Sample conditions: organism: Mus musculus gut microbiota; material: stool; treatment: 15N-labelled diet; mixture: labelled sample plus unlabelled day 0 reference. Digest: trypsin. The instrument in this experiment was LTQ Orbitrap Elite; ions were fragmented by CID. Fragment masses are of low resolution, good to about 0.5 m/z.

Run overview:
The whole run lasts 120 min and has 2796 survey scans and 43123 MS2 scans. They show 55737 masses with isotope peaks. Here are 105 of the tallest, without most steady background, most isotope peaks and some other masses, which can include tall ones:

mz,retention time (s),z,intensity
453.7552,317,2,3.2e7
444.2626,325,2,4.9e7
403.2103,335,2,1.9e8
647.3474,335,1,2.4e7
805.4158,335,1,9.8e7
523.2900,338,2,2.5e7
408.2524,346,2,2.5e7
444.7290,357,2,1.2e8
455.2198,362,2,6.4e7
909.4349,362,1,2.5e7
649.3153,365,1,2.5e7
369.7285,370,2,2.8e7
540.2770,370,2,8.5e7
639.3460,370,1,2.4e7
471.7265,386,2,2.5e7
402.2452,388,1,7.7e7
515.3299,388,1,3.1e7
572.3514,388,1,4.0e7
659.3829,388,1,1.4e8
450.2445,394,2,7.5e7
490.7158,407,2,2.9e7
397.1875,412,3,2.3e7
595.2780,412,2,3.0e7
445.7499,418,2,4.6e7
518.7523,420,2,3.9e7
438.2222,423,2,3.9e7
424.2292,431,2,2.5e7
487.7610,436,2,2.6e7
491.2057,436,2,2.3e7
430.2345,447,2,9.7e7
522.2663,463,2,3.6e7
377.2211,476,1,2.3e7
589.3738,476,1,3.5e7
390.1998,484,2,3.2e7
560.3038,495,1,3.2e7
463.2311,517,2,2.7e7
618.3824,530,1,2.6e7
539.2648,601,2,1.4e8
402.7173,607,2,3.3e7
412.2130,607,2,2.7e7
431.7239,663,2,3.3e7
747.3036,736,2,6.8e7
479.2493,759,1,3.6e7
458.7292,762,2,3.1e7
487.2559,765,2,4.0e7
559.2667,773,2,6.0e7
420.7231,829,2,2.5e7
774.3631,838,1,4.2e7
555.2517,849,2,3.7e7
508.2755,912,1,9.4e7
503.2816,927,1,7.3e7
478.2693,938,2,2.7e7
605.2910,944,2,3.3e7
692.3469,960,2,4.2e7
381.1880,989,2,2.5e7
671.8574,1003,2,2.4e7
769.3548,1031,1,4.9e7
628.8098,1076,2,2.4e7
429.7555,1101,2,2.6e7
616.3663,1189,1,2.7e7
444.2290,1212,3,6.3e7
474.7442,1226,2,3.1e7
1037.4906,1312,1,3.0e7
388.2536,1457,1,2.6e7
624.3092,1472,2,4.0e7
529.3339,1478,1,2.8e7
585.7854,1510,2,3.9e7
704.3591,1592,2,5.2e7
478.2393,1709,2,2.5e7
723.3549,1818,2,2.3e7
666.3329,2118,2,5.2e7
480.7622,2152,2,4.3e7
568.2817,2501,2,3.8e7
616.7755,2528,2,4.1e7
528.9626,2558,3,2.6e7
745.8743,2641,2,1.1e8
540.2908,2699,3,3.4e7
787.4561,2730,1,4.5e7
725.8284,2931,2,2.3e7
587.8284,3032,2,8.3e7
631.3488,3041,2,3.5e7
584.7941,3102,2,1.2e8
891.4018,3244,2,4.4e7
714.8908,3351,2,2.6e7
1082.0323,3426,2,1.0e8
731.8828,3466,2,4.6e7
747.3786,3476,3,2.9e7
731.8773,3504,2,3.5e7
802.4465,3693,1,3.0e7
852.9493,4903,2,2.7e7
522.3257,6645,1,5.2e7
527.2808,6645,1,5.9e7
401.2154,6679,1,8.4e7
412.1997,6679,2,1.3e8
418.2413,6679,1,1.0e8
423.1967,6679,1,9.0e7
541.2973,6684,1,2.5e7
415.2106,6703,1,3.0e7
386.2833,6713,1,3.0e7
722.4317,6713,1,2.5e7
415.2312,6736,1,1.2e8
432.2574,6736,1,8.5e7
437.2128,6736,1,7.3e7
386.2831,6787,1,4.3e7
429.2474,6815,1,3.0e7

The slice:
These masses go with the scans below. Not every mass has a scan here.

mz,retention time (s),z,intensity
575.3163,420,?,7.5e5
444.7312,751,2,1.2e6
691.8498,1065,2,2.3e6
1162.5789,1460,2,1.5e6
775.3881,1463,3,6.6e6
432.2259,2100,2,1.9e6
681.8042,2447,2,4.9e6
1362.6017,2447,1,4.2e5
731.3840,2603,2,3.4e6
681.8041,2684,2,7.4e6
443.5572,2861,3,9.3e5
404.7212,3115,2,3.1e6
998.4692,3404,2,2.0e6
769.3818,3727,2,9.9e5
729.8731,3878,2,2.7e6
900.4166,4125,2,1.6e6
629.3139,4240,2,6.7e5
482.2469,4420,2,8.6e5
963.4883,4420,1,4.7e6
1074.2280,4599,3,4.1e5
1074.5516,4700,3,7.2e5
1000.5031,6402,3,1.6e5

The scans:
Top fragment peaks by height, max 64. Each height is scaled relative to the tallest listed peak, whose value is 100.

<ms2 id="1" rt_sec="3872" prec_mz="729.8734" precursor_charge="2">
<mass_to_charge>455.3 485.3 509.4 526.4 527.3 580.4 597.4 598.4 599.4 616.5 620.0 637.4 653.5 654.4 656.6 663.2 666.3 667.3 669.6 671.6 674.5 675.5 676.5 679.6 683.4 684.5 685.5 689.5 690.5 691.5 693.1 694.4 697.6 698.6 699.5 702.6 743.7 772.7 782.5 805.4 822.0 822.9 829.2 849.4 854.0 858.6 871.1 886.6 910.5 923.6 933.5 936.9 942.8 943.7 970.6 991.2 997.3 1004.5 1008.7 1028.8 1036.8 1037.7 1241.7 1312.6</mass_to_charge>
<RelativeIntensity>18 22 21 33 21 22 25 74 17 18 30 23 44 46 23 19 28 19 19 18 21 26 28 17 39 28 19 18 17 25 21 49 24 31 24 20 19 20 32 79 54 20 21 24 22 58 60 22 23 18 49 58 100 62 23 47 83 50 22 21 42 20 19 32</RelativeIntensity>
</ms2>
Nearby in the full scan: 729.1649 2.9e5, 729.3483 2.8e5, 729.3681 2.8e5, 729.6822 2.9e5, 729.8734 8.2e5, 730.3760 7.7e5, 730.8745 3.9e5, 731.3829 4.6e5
Shortlist: {"NNILAQAGQSMLAQ": "99%"}
Fragment ions:
- 455.3: b(4)
- 509.4: b(5)-NH3
- 526.4: b(5)
- 637.4: b(6)-NH3
- 654.4: b(6)
- 782.5: b(8)
- 805.4: y(8)
- 910.5: b(9)
- 933.5: y(9)
- 1004.5: y(10)
- 1241.7: b(12)
- 1312.6: b(13)

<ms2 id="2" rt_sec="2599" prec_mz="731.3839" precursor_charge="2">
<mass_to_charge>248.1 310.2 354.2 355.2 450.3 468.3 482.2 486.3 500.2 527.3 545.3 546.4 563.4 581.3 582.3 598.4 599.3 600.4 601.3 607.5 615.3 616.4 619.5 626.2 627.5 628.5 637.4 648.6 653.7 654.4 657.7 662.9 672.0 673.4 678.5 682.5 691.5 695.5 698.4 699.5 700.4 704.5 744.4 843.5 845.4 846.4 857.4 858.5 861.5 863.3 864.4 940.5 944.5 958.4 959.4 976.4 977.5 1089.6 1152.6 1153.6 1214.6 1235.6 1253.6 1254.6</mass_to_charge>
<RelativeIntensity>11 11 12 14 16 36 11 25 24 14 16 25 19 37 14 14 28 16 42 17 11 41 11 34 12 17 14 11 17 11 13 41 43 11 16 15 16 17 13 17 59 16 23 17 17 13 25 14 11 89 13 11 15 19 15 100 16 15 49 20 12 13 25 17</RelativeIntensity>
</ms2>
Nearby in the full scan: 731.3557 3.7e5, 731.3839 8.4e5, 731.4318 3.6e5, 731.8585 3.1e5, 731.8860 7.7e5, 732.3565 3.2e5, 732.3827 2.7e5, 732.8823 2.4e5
Shortlist: {"LGTTIIYVTHDQT": "99%"}
Fragment ions:
- 248.1: y(2)
- 355.2: b(4)-H2O
- 468.3: b(5)-H2O
- 482.2: y(4)-H2O
- 486.3: b(5)
- 500.2: y(4)
- 545.3: y(9)^2
- 581.3: b(6)-H2O
- 582.3: b(6)-H2O+i
- 599.3: b(6)
- 601.3: y(5)
- 672.0: b(12)^2
- 700.4: y(6)
- 744.4: b(7)-H2O
- 843.5: b(8)-H2O
- 845.4: y(7)-H2O
- 861.5: b(8)
- 863.3: y(7)
- 864.4: y(7)+i
- 944.5: b(9)-H2O
- 976.4: y(8)
- 977.5: y(8)+i
- 1089.6: y(9)
- 1214.6: b(11)

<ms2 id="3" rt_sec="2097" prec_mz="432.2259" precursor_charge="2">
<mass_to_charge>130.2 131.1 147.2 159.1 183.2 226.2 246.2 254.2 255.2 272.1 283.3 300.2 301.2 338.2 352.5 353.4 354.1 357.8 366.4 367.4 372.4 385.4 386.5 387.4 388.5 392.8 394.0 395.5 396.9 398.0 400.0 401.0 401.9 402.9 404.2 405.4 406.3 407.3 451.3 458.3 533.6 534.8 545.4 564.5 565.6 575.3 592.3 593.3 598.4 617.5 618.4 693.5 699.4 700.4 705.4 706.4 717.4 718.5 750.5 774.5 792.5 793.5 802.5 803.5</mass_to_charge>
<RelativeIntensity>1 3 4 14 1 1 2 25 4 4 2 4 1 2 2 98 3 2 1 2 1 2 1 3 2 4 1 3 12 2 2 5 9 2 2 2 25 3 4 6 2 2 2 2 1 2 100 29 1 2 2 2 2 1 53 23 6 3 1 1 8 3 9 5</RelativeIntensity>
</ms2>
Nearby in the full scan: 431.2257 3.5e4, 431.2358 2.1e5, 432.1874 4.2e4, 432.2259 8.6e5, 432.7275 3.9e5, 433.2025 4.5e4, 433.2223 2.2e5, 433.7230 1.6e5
Shortlist: {"ASLWC[Carbamidomethyl]VK": "99%"}
Fragment ions:
- 131.1: a(2)
- 147.2: y(1)
- 246.2: y(2)
- 254.2: b(3)-H2O
- 272.1: b(3)
- 353.4: y(5)^2
- 396.9: y(6)^2
- 406.3: y(3)
- 407.3: y(3)+i
- 458.3: b(4)
- 592.3: y(4)
- 593.3: y(4)+i
- 699.4: b(6)-H2O
- 705.4: y(5)
- 706.4: y(5)+i
- 717.4: b(6)
- 718.5: b(6)+i
- 792.5: y(6)
- 793.5: y(6)+i

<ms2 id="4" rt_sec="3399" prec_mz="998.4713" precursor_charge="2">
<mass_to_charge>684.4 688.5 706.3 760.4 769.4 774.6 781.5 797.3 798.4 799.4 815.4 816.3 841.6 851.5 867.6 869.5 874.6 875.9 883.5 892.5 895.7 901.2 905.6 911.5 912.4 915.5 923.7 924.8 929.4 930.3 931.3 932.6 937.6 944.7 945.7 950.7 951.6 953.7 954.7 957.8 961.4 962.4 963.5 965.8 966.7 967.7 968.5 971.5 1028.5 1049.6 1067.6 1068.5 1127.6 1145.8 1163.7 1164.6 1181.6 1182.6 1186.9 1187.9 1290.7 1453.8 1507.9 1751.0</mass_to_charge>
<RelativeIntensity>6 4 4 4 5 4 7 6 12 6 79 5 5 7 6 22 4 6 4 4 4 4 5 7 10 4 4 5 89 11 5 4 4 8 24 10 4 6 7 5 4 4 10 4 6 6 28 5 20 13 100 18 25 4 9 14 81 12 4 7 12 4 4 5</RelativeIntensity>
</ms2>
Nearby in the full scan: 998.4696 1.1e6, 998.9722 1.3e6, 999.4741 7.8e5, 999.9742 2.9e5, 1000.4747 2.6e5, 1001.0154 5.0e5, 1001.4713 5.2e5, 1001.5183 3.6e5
Shortlist: {"VPSGTTYYVVNPDNNENL": "90%"}
Fragment ions:
- 688.5: b(7)-H2O
- 706.3: b(7)
- 797.3: y(7)-H2O
- 798.4: y(7)-NH3
- 799.4: y(7)-NH3+i
- 815.4: y(7)
- 816.3: y(7)+i
- 841.6: a(8)
- 851.5: b(8)-H2O
- 869.5: b(8)
- 911.5: y(8)-H2O
- 912.4: y(8)-NH3
- 929.4: y(8)
- 930.3: y(8)+i
- 968.5: b(9)
- 1028.5: y(9)
- 1049.6: b(10)-H2O
- 1067.6: b(10)
- 1068.5: b(10)+i
- 1127.6: y(10)
- 1163.7: b(11)-H2O
- 1164.6: b(11)-NH3
- 1181.6: b(11)
- 1182.6: b(11)+i
- 1290.7: y(11)
- 1453.8: y(12)
- 1507.9: b(14)
- 1751.0: b(16)

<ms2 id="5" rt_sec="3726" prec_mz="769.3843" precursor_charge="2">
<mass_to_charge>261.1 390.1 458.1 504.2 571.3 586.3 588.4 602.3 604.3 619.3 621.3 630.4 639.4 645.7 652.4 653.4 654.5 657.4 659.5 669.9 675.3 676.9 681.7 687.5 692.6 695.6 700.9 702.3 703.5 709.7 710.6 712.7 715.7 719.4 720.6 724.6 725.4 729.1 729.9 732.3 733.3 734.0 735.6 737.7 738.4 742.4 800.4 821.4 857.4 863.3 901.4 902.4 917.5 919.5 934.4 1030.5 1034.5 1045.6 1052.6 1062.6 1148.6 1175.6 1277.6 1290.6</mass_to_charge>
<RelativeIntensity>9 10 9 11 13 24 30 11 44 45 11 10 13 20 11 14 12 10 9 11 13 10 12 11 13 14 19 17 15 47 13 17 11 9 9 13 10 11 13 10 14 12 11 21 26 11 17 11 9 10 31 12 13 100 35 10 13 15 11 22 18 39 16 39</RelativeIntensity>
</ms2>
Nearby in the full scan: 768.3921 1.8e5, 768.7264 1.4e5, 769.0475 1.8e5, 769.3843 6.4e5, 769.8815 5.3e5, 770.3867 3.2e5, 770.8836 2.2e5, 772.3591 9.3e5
Shortlist: {"IFENDPFAKLDQT": "99%"}
Fragment ions:
- 261.1: b(2)
- 390.1: b(3)
- 504.2: b(4)
- 602.3: b(5)-NH3
- 604.3: y(5)
- 619.3: b(5)
- 639.4: y(11)^2
- 675.3: y(6)
- 709.7: b(12)^2
- 863.3: b(7)
- 919.5: y(8)
- 934.4: b(8)
- 1034.5: y(9)
- 1045.6: b(9)-NH3
- 1062.6: b(9)
- 1148.6: y(10)
- 1175.6: b(10)
- 1277.6: y(11)
- 1290.6: b(11)

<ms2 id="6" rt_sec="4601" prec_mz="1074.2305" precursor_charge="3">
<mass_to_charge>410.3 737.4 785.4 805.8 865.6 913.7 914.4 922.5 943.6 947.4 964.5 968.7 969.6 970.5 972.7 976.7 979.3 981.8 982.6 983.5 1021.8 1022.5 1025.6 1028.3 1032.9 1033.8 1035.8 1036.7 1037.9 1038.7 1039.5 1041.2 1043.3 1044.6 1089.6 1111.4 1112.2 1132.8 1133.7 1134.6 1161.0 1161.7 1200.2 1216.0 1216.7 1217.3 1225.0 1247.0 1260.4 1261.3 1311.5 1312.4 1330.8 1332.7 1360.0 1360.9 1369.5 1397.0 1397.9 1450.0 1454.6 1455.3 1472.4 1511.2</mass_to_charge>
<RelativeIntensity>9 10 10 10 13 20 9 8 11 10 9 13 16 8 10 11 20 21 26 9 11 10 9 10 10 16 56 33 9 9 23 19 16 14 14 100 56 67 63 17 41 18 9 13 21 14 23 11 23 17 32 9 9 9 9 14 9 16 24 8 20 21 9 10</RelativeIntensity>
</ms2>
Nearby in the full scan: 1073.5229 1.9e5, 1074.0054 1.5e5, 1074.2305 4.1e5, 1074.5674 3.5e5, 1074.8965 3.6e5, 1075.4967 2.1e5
Shortlist: {"QAIDGDTAQVGPQISEHLNIPVISYAQN[Deamidated]LK": "70%", "QAIDGDTAQVGPQISEHLNIPVISYAQ[Deamidated]NLK": "20%"}
Fragment ions (first sequence):
- 410.3: b(4)-H2O
- 737.4: y(6)
- 865.6: b(17)-H2O^2
- 1035.8: b(20)-H2O^2
- 1039.5: b(11)-NH3
- 1044.6: b(20)^2
- 1111.4: y(20)^2
- 1161.0: y(21)^2
- 1225.0: y(22)^2
- 1311.5: y(24)^2
- 1360.0: b(26)^2 or y(25)-H2O^2
- 1360.9: y(12)
- 1454.6: y(27)^2
- 1472.4: b(28)-H2O^2
- 1511.2: y(28)^2

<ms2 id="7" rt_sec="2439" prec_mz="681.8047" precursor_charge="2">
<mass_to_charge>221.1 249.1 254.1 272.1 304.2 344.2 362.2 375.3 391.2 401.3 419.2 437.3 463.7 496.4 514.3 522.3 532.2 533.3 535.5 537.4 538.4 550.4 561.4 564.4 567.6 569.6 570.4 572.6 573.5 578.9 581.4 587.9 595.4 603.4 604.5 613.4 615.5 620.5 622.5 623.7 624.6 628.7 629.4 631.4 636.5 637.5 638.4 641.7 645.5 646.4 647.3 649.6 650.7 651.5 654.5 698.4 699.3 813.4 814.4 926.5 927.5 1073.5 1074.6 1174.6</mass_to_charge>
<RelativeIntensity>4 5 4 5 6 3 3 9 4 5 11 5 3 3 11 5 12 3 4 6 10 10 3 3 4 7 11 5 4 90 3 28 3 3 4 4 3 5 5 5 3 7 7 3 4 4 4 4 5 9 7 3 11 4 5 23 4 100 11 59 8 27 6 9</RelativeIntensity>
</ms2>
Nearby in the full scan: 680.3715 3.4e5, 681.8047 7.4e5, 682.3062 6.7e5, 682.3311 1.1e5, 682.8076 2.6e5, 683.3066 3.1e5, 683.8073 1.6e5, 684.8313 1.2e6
Shortlist: {"TSTFLDC[Carbamidomethyl]YAER": "99%"}
Fragment ions:
- 272.1: b(3)-H2O
- 304.2: y(2)
- 375.3: y(3)
- 419.2: b(4)-H2O
- 437.3: b(4)
- 532.2: b(5)-H2O
- 533.3: b(5)-H2O+i
- 537.4: y(8)^2
- 538.4: y(4)
- 550.4: b(5)
- 578.9: y(9)-H2O^2
- 587.9: y(9)^2
- 631.4: y(10)^2
- 698.4: y(5)
- 699.3: y(5)+i
- 813.4: y(6)
- 814.4: y(6)+i
- 926.5: y(7)
- 927.5: y(7)+i
- 1073.5: y(8)
- 1074.6: y(8)+i
- 1174.6: y(9)

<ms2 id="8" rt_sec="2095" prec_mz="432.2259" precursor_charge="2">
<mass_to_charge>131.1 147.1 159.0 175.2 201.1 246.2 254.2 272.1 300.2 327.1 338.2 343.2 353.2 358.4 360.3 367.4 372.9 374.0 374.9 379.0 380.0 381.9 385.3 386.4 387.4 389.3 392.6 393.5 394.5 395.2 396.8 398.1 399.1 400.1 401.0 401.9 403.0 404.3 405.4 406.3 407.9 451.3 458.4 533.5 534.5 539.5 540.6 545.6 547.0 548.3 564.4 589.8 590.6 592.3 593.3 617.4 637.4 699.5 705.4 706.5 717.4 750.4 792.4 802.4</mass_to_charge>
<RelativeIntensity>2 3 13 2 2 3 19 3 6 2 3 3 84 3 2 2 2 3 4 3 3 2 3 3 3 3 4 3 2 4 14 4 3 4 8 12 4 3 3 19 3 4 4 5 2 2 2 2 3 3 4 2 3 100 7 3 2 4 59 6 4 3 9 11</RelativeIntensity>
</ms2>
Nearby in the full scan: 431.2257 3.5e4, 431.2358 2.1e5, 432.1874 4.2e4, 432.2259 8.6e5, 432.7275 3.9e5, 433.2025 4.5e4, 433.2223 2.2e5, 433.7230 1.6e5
Same precursor as scan 3 and at about the same time. Recurring here: scan 3's y(1), y(2), y(3), y(4), y(5), y(5)^2, y(6) and y(6)^2.
Shortlist: {"ASLWC[Carbamidomethyl]VK": "98%"}
Fragment ions:
- 131.1: a(2)
- 147.1: y(1)
- 246.2: y(2)
- 254.2: b(3)-H2O
- 272.1: b(3)
- 353.2: y(5)^2
- 389.3: y(3)-NH3
- 396.8: y(6)^2
- 406.3: y(3)
- 458.4: b(4)
- 592.3: y(4)
- 593.3: y(4)+i
- 699.5: b(6)-H2O
- 705.4: y(5)
- 706.5: y(5)+i
- 717.4: b(6)
- 792.4: y(6)

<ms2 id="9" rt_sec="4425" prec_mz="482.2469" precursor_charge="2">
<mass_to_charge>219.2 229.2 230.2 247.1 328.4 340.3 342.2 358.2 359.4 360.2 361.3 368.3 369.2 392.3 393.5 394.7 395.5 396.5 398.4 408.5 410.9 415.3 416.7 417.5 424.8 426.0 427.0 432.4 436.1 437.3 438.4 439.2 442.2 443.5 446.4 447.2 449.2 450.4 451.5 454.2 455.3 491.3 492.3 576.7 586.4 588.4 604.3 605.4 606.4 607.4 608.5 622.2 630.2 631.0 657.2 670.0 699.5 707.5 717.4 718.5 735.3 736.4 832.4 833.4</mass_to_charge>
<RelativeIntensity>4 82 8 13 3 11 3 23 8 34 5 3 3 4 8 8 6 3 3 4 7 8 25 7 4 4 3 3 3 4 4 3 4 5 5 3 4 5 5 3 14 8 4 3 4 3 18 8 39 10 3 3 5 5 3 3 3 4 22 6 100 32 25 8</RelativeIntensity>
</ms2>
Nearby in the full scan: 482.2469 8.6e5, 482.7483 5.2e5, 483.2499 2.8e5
Shortlist: {"VFLMDEPL": "99%"}
Fragment ions:
- 219.2: a(2)
- 229.2: y(2)
- 247.1: b(2)
- 340.3: y(3)-H2O
- 342.2: b(3)-H2O
- 358.2: y(3)
- 360.2: b(3)
- 361.3: b(3)+i
- 455.3: y(4)-H2O
- 491.3: b(4)
- 588.4: b(5)-H2O
- 604.3: y(5)
- 605.4: y(5)+i
- 606.4: b(5)
- 607.4: b(5)+i
- 717.4: y(6)
- 718.5: y(6)+i
- 735.3: b(6)
- 736.4: b(6)+i
- 832.4: b(7)
- 833.4: b(7)+i

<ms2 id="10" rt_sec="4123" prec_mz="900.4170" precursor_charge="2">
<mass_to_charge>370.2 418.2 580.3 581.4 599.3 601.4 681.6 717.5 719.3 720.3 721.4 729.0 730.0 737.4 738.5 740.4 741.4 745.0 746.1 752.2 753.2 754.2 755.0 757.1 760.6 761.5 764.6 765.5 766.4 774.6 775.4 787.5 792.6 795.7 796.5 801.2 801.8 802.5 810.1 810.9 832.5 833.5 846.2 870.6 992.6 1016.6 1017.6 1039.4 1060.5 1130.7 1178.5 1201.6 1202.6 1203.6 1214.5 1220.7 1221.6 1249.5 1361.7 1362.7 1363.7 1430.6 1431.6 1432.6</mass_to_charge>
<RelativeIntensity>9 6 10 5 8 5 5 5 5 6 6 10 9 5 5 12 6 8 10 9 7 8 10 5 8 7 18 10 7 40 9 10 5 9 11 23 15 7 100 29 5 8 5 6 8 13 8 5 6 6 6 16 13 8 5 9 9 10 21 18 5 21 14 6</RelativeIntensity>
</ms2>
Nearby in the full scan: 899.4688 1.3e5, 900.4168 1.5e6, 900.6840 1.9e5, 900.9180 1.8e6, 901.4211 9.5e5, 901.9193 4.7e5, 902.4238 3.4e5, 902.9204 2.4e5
Shortlist: {"KIQPIC[Carbamidomethyl]FENAC[Carbamidomethyl]WAY": "99%"}
Fragment ions:
- 370.2: b(3)
- 580.3: b(5)
- 599.3: y(4)
- 740.4: b(6)
- 741.4: b(6)+i
- 774.6: b(12)^2
- 810.1: b(13)^2
- 870.6: b(7)-NH3
- 1016.6: b(8)
- 1017.6: b(8)+i
- 1060.5: y(8)
- 1130.7: b(9)
- 1201.6: b(10)
- 1202.6: b(10)+i
- 1361.7: b(11)
- 1362.7: b(11)+i
- 1430.6: y(11)
- 1431.6: y(11)+i

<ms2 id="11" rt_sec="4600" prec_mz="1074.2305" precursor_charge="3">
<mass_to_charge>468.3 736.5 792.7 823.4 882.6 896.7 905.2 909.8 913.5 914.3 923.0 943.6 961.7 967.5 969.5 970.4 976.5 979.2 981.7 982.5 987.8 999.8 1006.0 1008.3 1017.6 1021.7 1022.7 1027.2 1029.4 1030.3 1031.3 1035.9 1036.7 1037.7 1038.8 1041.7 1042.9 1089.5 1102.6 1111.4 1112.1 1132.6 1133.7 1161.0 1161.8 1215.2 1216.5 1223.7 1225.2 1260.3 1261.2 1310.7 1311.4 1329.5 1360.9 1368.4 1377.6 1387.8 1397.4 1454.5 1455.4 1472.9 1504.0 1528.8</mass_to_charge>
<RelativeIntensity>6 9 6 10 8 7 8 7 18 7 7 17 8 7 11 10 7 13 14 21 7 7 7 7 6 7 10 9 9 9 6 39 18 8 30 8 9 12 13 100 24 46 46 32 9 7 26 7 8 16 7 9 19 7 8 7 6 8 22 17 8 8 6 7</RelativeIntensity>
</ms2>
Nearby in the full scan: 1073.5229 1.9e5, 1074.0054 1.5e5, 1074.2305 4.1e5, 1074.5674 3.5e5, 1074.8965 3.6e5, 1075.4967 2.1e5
Shortlist: {"QAIDGDTAQVGPQISEHLNIPVISYAQNLK isolated at M+1": "85%"}
Fragment ions:
- 468.3: b(5)-NH3
- 736.5: y(6)
- 823.4: y(7)
- 913.5: y(16)^2
- 979.2: b(19)-H2O^2
- 982.5: b(10)-NH3
- 1017.6: y(9)-H2O
- 1035.9: y(9) or b(20)-H2O^2
- 1111.4: y(20)^2
- 1132.6: y(10)
- 1133.7: b(22)-H2O^2
- 1161.0: y(21)^2
- 1260.3: y(23)^2
- 1310.7: y(24)^2
- 1368.4: y(25)^2
- 1377.6: b(14)-NH3
- 1387.8: y(26)-H2O^2
- 1454.5: y(27)^2
- 1472.9: y(13)

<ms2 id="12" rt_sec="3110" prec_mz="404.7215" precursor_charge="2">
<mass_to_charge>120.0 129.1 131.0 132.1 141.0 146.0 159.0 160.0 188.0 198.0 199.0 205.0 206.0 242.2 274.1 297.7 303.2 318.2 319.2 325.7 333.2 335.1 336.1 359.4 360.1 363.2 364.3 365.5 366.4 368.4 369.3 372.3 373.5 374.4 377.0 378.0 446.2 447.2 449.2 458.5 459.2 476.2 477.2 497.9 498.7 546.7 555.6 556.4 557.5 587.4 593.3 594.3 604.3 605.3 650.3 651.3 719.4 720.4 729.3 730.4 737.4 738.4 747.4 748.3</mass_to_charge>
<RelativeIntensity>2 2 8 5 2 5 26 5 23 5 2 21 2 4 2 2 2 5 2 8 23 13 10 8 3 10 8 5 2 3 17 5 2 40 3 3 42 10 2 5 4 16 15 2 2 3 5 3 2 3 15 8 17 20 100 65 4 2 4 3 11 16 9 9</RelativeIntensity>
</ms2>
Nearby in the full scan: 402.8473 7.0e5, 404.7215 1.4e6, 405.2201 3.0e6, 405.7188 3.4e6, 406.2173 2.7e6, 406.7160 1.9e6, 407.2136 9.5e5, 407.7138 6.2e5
Shortlist: {"ASGFLKW": "99%"}
Fragment ions:
- 131.0: a(2)
- 141.0: b(2)-H2O
- 188.0: a(3)
- 198.0: b(3)-H2O
- 205.0: y(1)
- 325.7: y(5)^2
- 333.2: y(2)
- 335.1: a(4)
- 363.2: b(4)
- 369.3: y(6)^2
- 446.2: y(3)
- 447.2: y(3)+i
- 476.2: b(5)
- 587.4: b(6)-NH3
- 593.3: y(4)
- 604.3: b(6)
- 650.3: y(5)
- 719.4: y(6)-H2O
- 737.4: y(6)

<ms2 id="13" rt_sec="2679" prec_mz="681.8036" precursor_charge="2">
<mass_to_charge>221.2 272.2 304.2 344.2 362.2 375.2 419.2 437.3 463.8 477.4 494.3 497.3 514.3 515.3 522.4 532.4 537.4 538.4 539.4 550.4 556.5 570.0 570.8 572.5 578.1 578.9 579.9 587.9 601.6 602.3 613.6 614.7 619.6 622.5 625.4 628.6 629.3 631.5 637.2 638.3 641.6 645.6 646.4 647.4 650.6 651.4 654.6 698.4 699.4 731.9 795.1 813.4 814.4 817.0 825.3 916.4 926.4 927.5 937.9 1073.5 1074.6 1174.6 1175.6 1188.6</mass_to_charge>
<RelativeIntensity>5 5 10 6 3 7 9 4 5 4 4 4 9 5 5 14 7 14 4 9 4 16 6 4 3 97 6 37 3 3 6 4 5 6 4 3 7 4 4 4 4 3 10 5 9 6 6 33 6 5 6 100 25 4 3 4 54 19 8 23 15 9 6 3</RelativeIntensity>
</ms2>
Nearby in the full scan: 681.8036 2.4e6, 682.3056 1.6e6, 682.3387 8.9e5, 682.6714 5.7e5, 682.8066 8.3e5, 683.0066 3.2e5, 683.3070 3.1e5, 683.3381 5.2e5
The same precursor as scan 7, but 4 min later. The peaks in common include that scan's y(4), y(5), y(6), y(7), y(8), y(8)^2, y(9) and y(9)^2.
Shortlist: {"TSTFLDC[Carbamidomethyl]YAER": "99%"}
Fragment ions:
- 272.2: b(3)-H2O
- 304.2: y(2)
- 375.2: y(3)
- 419.2: b(4)-H2O
- 437.3: b(4)
- 463.8: y(7)^2
- 522.4: a(5)
- 532.4: b(5)-H2O
- 537.4: y(8)^2
- 538.4: y(4)
- 539.4: y(4)+i
- 550.4: b(5)
- 578.9: y(9)-H2O^2
- 587.9: y(9)^2
- 698.4: y(5)
- 699.4: y(5)+i
- 813.4: y(6)
- 814.4: y(6)+i
- 825.3: b(7)
- 926.4: y(7)
- 927.5: y(7)+i
- 1073.5: y(8)
- 1074.6: y(8)+i
- 1174.6: y(9)
- 1175.6: y(9)+i
- 1188.6: b(10)

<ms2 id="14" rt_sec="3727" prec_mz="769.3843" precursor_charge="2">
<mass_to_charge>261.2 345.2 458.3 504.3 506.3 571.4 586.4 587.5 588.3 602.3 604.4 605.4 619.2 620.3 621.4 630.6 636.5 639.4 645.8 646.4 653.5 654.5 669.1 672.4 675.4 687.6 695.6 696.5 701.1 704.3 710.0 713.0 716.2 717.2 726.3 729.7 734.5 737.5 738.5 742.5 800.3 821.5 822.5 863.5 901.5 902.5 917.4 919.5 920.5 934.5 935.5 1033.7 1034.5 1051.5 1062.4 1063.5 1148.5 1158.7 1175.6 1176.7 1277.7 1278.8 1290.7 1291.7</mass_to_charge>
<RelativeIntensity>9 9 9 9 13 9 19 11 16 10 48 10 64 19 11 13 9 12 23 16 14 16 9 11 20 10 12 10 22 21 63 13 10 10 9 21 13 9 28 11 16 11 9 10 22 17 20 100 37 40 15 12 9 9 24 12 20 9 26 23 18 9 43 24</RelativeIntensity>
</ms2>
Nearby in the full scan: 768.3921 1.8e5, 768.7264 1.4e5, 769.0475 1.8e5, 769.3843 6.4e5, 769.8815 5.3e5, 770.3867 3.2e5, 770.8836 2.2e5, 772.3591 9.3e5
Same precursor as scan 5 and at about the same time. Shared peaks include that scan's b(12)^2, y(5), y(6), y(8), y(9), y(10), y(11) and y(11)^2.
Shortlist: {"IFENDPFAKLDQT": "99%"}
Fragment ions:
- 261.2: b(2)
- 504.3: b(4)
- 586.4: y(5)-H2O
- 602.3: b(5)-NH3
- 604.4: y(5)
- 605.4: y(5)+i
- 619.2: b(5)
- 620.3: b(5)+i
- 639.4: y(11)^2
- 675.4: y(6)
- 710.0: b(12)^2
- 713.0: y(12)^2
- 716.2: b(6)
- 863.5: b(7)
- 901.5: y(8)-H2O
- 917.4: b(8)-NH3
- 919.5: y(8)
- 920.5: y(8)+i
- 934.5: b(8)
- 935.5: b(8)+i
- 1034.5: y(9)
- 1148.5: y(10)
- 1175.6: b(10)
- 1176.7: b(10)+i
- 1277.7: y(11)
- 1278.8: y(11)+i
- 1290.7: b(11)
- 1291.7: b(11)+i

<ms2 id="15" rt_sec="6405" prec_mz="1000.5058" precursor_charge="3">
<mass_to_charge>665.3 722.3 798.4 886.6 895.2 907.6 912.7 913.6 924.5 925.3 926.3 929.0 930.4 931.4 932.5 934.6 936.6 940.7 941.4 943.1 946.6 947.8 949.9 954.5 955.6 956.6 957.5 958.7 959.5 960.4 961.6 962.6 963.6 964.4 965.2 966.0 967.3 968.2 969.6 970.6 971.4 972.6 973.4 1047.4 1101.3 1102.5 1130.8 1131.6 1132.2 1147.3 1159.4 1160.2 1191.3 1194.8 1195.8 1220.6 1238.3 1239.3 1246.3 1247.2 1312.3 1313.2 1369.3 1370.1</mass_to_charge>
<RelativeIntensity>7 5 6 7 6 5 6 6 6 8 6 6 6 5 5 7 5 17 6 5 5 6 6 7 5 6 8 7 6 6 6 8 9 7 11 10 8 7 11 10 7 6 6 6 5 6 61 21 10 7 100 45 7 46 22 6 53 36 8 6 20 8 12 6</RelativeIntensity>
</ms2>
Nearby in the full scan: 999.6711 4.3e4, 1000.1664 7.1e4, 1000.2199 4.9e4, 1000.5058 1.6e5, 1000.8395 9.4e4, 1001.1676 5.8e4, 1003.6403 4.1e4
Shortlist: {"VYNFSAGPAVLPEEVLKEAADEMLDYK isolated at M+1": "80%", "VYN[Deamidated]FSAGPAVLPEEVLKEAADEMLDYK": "5%"}
The extra dalton could be deamidation or an isotope peak.
Fragment ions (first sequence):
- 798.4: y(6)
- 940.7: y(16)^2
- 963.6: b(18)-H2O^2
- 1130.8: y(20)^2
- 1159.4: y(21)^2
- 1194.8: y(22)^2
- 1238.3: y(23)^2

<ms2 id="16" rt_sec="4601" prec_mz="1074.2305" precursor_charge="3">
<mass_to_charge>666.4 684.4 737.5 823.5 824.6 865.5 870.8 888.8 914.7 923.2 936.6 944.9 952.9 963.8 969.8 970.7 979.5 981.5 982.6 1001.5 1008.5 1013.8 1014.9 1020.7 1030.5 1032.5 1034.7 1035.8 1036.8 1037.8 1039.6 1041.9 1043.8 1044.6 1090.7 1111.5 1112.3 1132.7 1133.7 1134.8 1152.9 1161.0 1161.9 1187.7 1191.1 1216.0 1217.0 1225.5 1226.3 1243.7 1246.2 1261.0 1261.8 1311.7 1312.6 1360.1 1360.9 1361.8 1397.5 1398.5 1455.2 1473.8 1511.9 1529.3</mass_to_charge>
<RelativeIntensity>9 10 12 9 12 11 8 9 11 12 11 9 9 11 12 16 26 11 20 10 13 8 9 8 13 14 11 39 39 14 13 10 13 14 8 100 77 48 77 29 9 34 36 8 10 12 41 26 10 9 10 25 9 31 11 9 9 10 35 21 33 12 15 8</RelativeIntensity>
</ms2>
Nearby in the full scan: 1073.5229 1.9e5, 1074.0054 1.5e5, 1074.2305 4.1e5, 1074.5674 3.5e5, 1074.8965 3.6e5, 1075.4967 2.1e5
Shortlist: {"QAIDGDTAQVGPQISEHLNIPVISYAQN[Deamidated]LK": "40%", "QAIDGDTAQVGPQISEHLNIPVISYAQ[Deamidated]NLK": "25%", "QAIDGDTAQVGPQISEHLN[Deamidated]IPVISYAQNLK": "20%"}
Too few site-determining ions to place the modification firmly.
Fragment ions (first sequence):
- 737.5: y(6)
- 824.6: y(7)
- 865.5: b(17)-H2O^2
- 870.8: y(15)^2
- 970.7: y(17)^2
- 981.5: b(10)-H2O
- 1034.7: y(18)^2
- 1035.8: b(20)-H2O^2
- 1036.8: y(9)
- 1037.8: y(9)+i
- 1044.6: b(20)^2
- 1111.5: y(20)^2
- 1133.7: y(10)
- 1134.8: y(10)+i
- 1161.0: y(21)^2
- 1225.5: y(22)^2
- 1261.0: y(23)^2
- 1311.7: y(24)^2
- 1360.9: y(12)
- 1361.8: y(12)+i
- 1397.5: y(26)^2
- 1455.2: y(27)^2
- 1473.8: y(13)

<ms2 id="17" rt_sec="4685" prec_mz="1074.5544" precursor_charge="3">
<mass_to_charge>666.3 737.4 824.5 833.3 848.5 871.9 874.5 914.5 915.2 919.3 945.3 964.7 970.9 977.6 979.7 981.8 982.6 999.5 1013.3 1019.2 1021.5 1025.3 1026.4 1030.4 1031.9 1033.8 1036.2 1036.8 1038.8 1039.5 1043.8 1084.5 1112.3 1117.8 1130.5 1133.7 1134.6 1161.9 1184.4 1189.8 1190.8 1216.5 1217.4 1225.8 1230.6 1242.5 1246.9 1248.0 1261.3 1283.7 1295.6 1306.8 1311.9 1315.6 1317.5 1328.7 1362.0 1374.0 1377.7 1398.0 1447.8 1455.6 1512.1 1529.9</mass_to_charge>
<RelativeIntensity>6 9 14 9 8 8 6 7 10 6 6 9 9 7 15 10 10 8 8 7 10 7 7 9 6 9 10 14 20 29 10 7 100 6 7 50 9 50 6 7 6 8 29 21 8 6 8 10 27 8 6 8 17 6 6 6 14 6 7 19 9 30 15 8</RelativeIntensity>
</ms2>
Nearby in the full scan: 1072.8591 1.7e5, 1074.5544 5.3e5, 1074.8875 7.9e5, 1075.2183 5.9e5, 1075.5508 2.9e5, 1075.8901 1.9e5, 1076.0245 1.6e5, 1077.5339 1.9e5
Shortlist: {"QAIDGDTAQVGPQISEHLN[Deamidated]IPVISYAQN[Deamidated]LK": "60%", "QAIDGDTAQVGPQISEHLN[Deamidated]IPVISYAQ[Deamidated]NLK": "35%"}
Too few site-determining ions to place the modification firmly.
Fragment ions (first sequence):
- 737.4: y(6)
- 824.5: y(7)
- 874.5: b(17)^2
- 914.5: y(16)^2
- 970.9: y(27)^3 or y(17)^2
- 979.7: b(19)-H2O^2
- 999.5: b(10)
- 1036.2: b(20)-H2O^2
- 1036.8: y(9) or b(20)-NH3^2
- 1039.5: b(11)-NH3
- 1112.3: y(20)^2
- 1133.7: y(10)
- 1134.6: y(10)+i
- 1161.9: y(21)^2
- 1225.8: y(22)^2
- 1246.9: y(11)
- 1261.3: y(23)^2
- 1311.9: y(24)^2
- 1362.0: y(12)
- 1377.7: b(14)-NH3
- 1398.0: y(26)^2
- 1455.6: y(27)^2
- 1512.1: y(28)^2

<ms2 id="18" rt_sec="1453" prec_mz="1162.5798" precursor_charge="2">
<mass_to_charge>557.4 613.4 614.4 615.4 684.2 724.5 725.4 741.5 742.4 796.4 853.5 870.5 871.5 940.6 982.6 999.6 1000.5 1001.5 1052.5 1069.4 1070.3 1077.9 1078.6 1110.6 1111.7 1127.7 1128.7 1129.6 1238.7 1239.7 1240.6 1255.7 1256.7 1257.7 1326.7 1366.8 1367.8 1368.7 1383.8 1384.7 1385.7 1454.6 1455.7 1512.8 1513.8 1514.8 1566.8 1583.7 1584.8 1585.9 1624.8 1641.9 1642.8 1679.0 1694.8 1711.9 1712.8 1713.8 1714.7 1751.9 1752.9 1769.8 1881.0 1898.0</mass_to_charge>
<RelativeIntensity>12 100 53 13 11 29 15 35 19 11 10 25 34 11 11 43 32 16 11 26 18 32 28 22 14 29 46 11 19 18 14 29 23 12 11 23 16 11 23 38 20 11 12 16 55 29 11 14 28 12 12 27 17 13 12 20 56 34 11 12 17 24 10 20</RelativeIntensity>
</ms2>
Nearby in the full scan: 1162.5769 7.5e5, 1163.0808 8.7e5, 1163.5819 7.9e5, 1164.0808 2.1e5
Shortlist: {"GLKEQQQEQQQEEQPLEVR": "99%"}
Fragment ions:
- 613.4: y(5)
- 614.4: y(5)+i
- 724.5: y(6)-NH3
- 725.4: y(6)-NH3+i
- 741.5: y(6)
- 742.4: y(6)+i
- 853.5: y(7)-NH3
- 870.5: y(7)
- 982.6: y(8)-NH3
- 999.6: y(8)
- 1000.5: y(8)+i
- 1052.5: b(9)-NH3
- 1077.9: y(17)^2
- 1110.6: y(9)-NH3
- 1111.7: y(9)-NH3+i
- 1127.7: y(9)
- 1255.7: y(10)
- 1256.7: y(10)+i
- 1383.8: y(11)
- 1454.6: b(12)
- 1455.7: b(12)+i
- 1512.8: y(12)
- 1566.8: b(13)-NH3
- 1583.7: b(13)
- 1694.8: b(14)-NH3
- 1711.9: b(14)
- 1751.9: y(14)-NH3

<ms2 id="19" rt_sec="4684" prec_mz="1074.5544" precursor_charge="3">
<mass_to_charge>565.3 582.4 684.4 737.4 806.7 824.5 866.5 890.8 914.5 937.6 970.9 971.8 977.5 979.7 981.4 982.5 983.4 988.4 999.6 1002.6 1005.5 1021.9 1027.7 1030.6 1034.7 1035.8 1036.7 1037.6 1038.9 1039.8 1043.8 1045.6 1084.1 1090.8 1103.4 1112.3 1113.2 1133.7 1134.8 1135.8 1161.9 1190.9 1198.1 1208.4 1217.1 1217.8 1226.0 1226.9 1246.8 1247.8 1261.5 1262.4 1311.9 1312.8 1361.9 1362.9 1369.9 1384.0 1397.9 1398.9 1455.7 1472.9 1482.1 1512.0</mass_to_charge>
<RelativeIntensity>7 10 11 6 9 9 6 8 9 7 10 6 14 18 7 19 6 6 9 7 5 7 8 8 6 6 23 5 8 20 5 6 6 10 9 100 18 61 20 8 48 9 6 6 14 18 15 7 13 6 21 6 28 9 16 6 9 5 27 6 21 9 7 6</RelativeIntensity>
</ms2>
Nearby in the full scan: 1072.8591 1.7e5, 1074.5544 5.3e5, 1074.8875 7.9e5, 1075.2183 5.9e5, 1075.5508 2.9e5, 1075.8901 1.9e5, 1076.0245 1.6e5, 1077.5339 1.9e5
Shortlist: {"QAIDGDTAQVGPQISEHLN[Deamidated]IPVISYAQN[Deamidated]LK": "60%", "QAIDGDTAQVGPQISEHLN[Deamidated]IPVISYAQ[Deamidated]NLK": "35%"}
Too few site-determining ions to place the modification firmly.
Fragment ions (first sequence):
- 582.4: b(6)-H2O
- 684.4: b(7)-NH3
- 737.4: y(6)
- 824.5: y(7)
- 914.5: y(16)^2
- 937.6: y(8)
- 970.9: y(27)^3 or y(17)^2
- 979.7: b(19)-H2O^2
- 982.5: b(10)-NH3
- 983.4: b(10)-NH3+i
- 999.6: b(10)
- 1036.7: y(9)
- 1037.6: y(9)+i
- 1103.4: y(20)-H2O^2
- 1112.3: y(20)^2
- 1133.7: y(10)
- 1134.8: y(10)+i
- 1161.9: y(21)^2
- 1190.9: b(23)-H2O^2
- 1226.0: y(22)^2
- 1246.8: y(11)
- 1247.8: y(11)+i
- 1261.5: y(23)^2
- 1311.9: y(24)^2
- 1361.9: y(12)
- 1362.9: y(12)+i
- 1397.9: y(26)^2
- 1455.7: y(27)^2
- 1472.9: b(28)-H2O^2
- 1512.0: y(28)^2

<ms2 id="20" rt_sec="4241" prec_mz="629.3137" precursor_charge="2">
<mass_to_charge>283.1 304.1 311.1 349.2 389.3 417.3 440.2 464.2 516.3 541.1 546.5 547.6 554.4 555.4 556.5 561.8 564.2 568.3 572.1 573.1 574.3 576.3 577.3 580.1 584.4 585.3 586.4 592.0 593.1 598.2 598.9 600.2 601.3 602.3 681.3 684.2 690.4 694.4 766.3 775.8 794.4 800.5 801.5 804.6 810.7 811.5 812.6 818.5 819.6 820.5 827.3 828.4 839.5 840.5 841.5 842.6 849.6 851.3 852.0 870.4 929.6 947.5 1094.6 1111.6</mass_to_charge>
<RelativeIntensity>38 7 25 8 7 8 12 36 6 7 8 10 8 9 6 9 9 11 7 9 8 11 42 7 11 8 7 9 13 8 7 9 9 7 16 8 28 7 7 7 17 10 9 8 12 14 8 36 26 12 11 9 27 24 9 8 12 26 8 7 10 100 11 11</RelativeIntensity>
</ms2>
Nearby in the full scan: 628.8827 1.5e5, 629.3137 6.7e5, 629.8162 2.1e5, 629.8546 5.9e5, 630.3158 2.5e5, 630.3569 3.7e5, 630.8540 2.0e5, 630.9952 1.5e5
Shortlist: {"YFEQLIDAMK": "99%"}
Fragment ions:
- 283.1: a(2)
- 311.1: b(2)
- 349.2: y(3)
- 440.2: b(3)
- 464.2: y(4)
- 568.3: b(4)
- 577.3: y(5)
- 681.3: b(5)
- 690.4: y(6)
- 766.3: a(6)
- 794.4: b(6)
- 818.5: y(7)
- 947.5: y(8)
- 1094.6: y(9)
- 1111.6: b(9)

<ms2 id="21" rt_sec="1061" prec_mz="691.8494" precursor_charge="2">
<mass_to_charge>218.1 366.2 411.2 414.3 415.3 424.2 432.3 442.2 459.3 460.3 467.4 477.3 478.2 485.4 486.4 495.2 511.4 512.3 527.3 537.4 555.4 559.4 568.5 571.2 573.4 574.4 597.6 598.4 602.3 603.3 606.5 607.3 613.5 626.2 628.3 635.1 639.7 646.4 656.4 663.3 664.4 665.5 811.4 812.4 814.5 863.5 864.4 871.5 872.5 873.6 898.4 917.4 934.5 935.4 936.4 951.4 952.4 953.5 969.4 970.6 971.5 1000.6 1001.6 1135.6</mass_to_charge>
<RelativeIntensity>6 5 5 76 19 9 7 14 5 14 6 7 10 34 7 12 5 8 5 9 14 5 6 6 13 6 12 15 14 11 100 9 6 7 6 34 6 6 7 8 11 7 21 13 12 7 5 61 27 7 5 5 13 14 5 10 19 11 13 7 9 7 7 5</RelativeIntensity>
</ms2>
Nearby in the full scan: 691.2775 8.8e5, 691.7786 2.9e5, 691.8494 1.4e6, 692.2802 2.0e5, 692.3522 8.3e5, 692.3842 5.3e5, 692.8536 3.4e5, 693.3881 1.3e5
Shortlist: {"NGPNEGESLAPVAK": "99%"}
Fragment ions:
- 218.1: y(2)
- 366.2: b(4)-NH3
- 414.3: y(4)
- 415.3: y(4)+i
- 467.4: y(5)-H2O
- 485.4: y(5)
- 486.4: y(5)+i
- 495.2: b(5)-NH3
- 512.3: b(5)
- 598.4: y(6)
- 606.5: y(12)^2
- 635.1: y(13)^2
- 814.5: y(8)
- 871.5: y(9)
- 872.5: y(9)+i
- 898.4: b(9)
- 951.4: b(10)-H2O
- 952.4: b(10)-NH3
- 953.5: b(10)-NH3+i
- 969.4: b(10)
- 970.6: b(10)+i
- 1000.6: y(10)

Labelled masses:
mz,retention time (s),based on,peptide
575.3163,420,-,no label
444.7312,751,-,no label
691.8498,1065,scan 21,NGPNEGESLAPVAK
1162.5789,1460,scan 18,GLKEQQQEQQQEEQPLEVR
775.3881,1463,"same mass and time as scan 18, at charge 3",GLKEQQQEQQQEEQPLEVR
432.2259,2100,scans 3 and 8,ASLWC[Carbamidomethyl]VK
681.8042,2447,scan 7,TSTFLDC[Carbamidomethyl]YAER
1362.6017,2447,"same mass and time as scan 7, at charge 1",TSTFLDC[Carbamidomethyl]YAER
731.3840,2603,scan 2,LGTTIIYVTHDQT
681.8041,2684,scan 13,TSTFLDC[Carbamidomethyl]YAER
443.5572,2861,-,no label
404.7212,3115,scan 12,ASGFLKW
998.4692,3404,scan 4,VPSGTTYYVVNPDNNENL
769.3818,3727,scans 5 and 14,IFENDPFAKLDQT
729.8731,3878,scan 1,NNILAQAGQSMLAQ
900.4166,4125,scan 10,KIQPIC[Carbamidomethyl]FENAC[Carbamidomethyl]WAY
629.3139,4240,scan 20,YFEQLIDAMK
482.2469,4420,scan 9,VFLMDEPL
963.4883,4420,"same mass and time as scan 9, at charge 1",VFLMDEPL
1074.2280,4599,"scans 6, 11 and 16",QAIDGDTAQVGPQISEHLNIPVISYAQNLK isolated at M+1
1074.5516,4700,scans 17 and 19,QAIDGDTAQVGPQISEHLN[Deamidated]IPVISYAQN[Deamidated]LK (site uncertain)
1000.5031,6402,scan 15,VYNFSAGPAVLPEEVLKEAADEMLDYK isolated at M+1 (uncertain)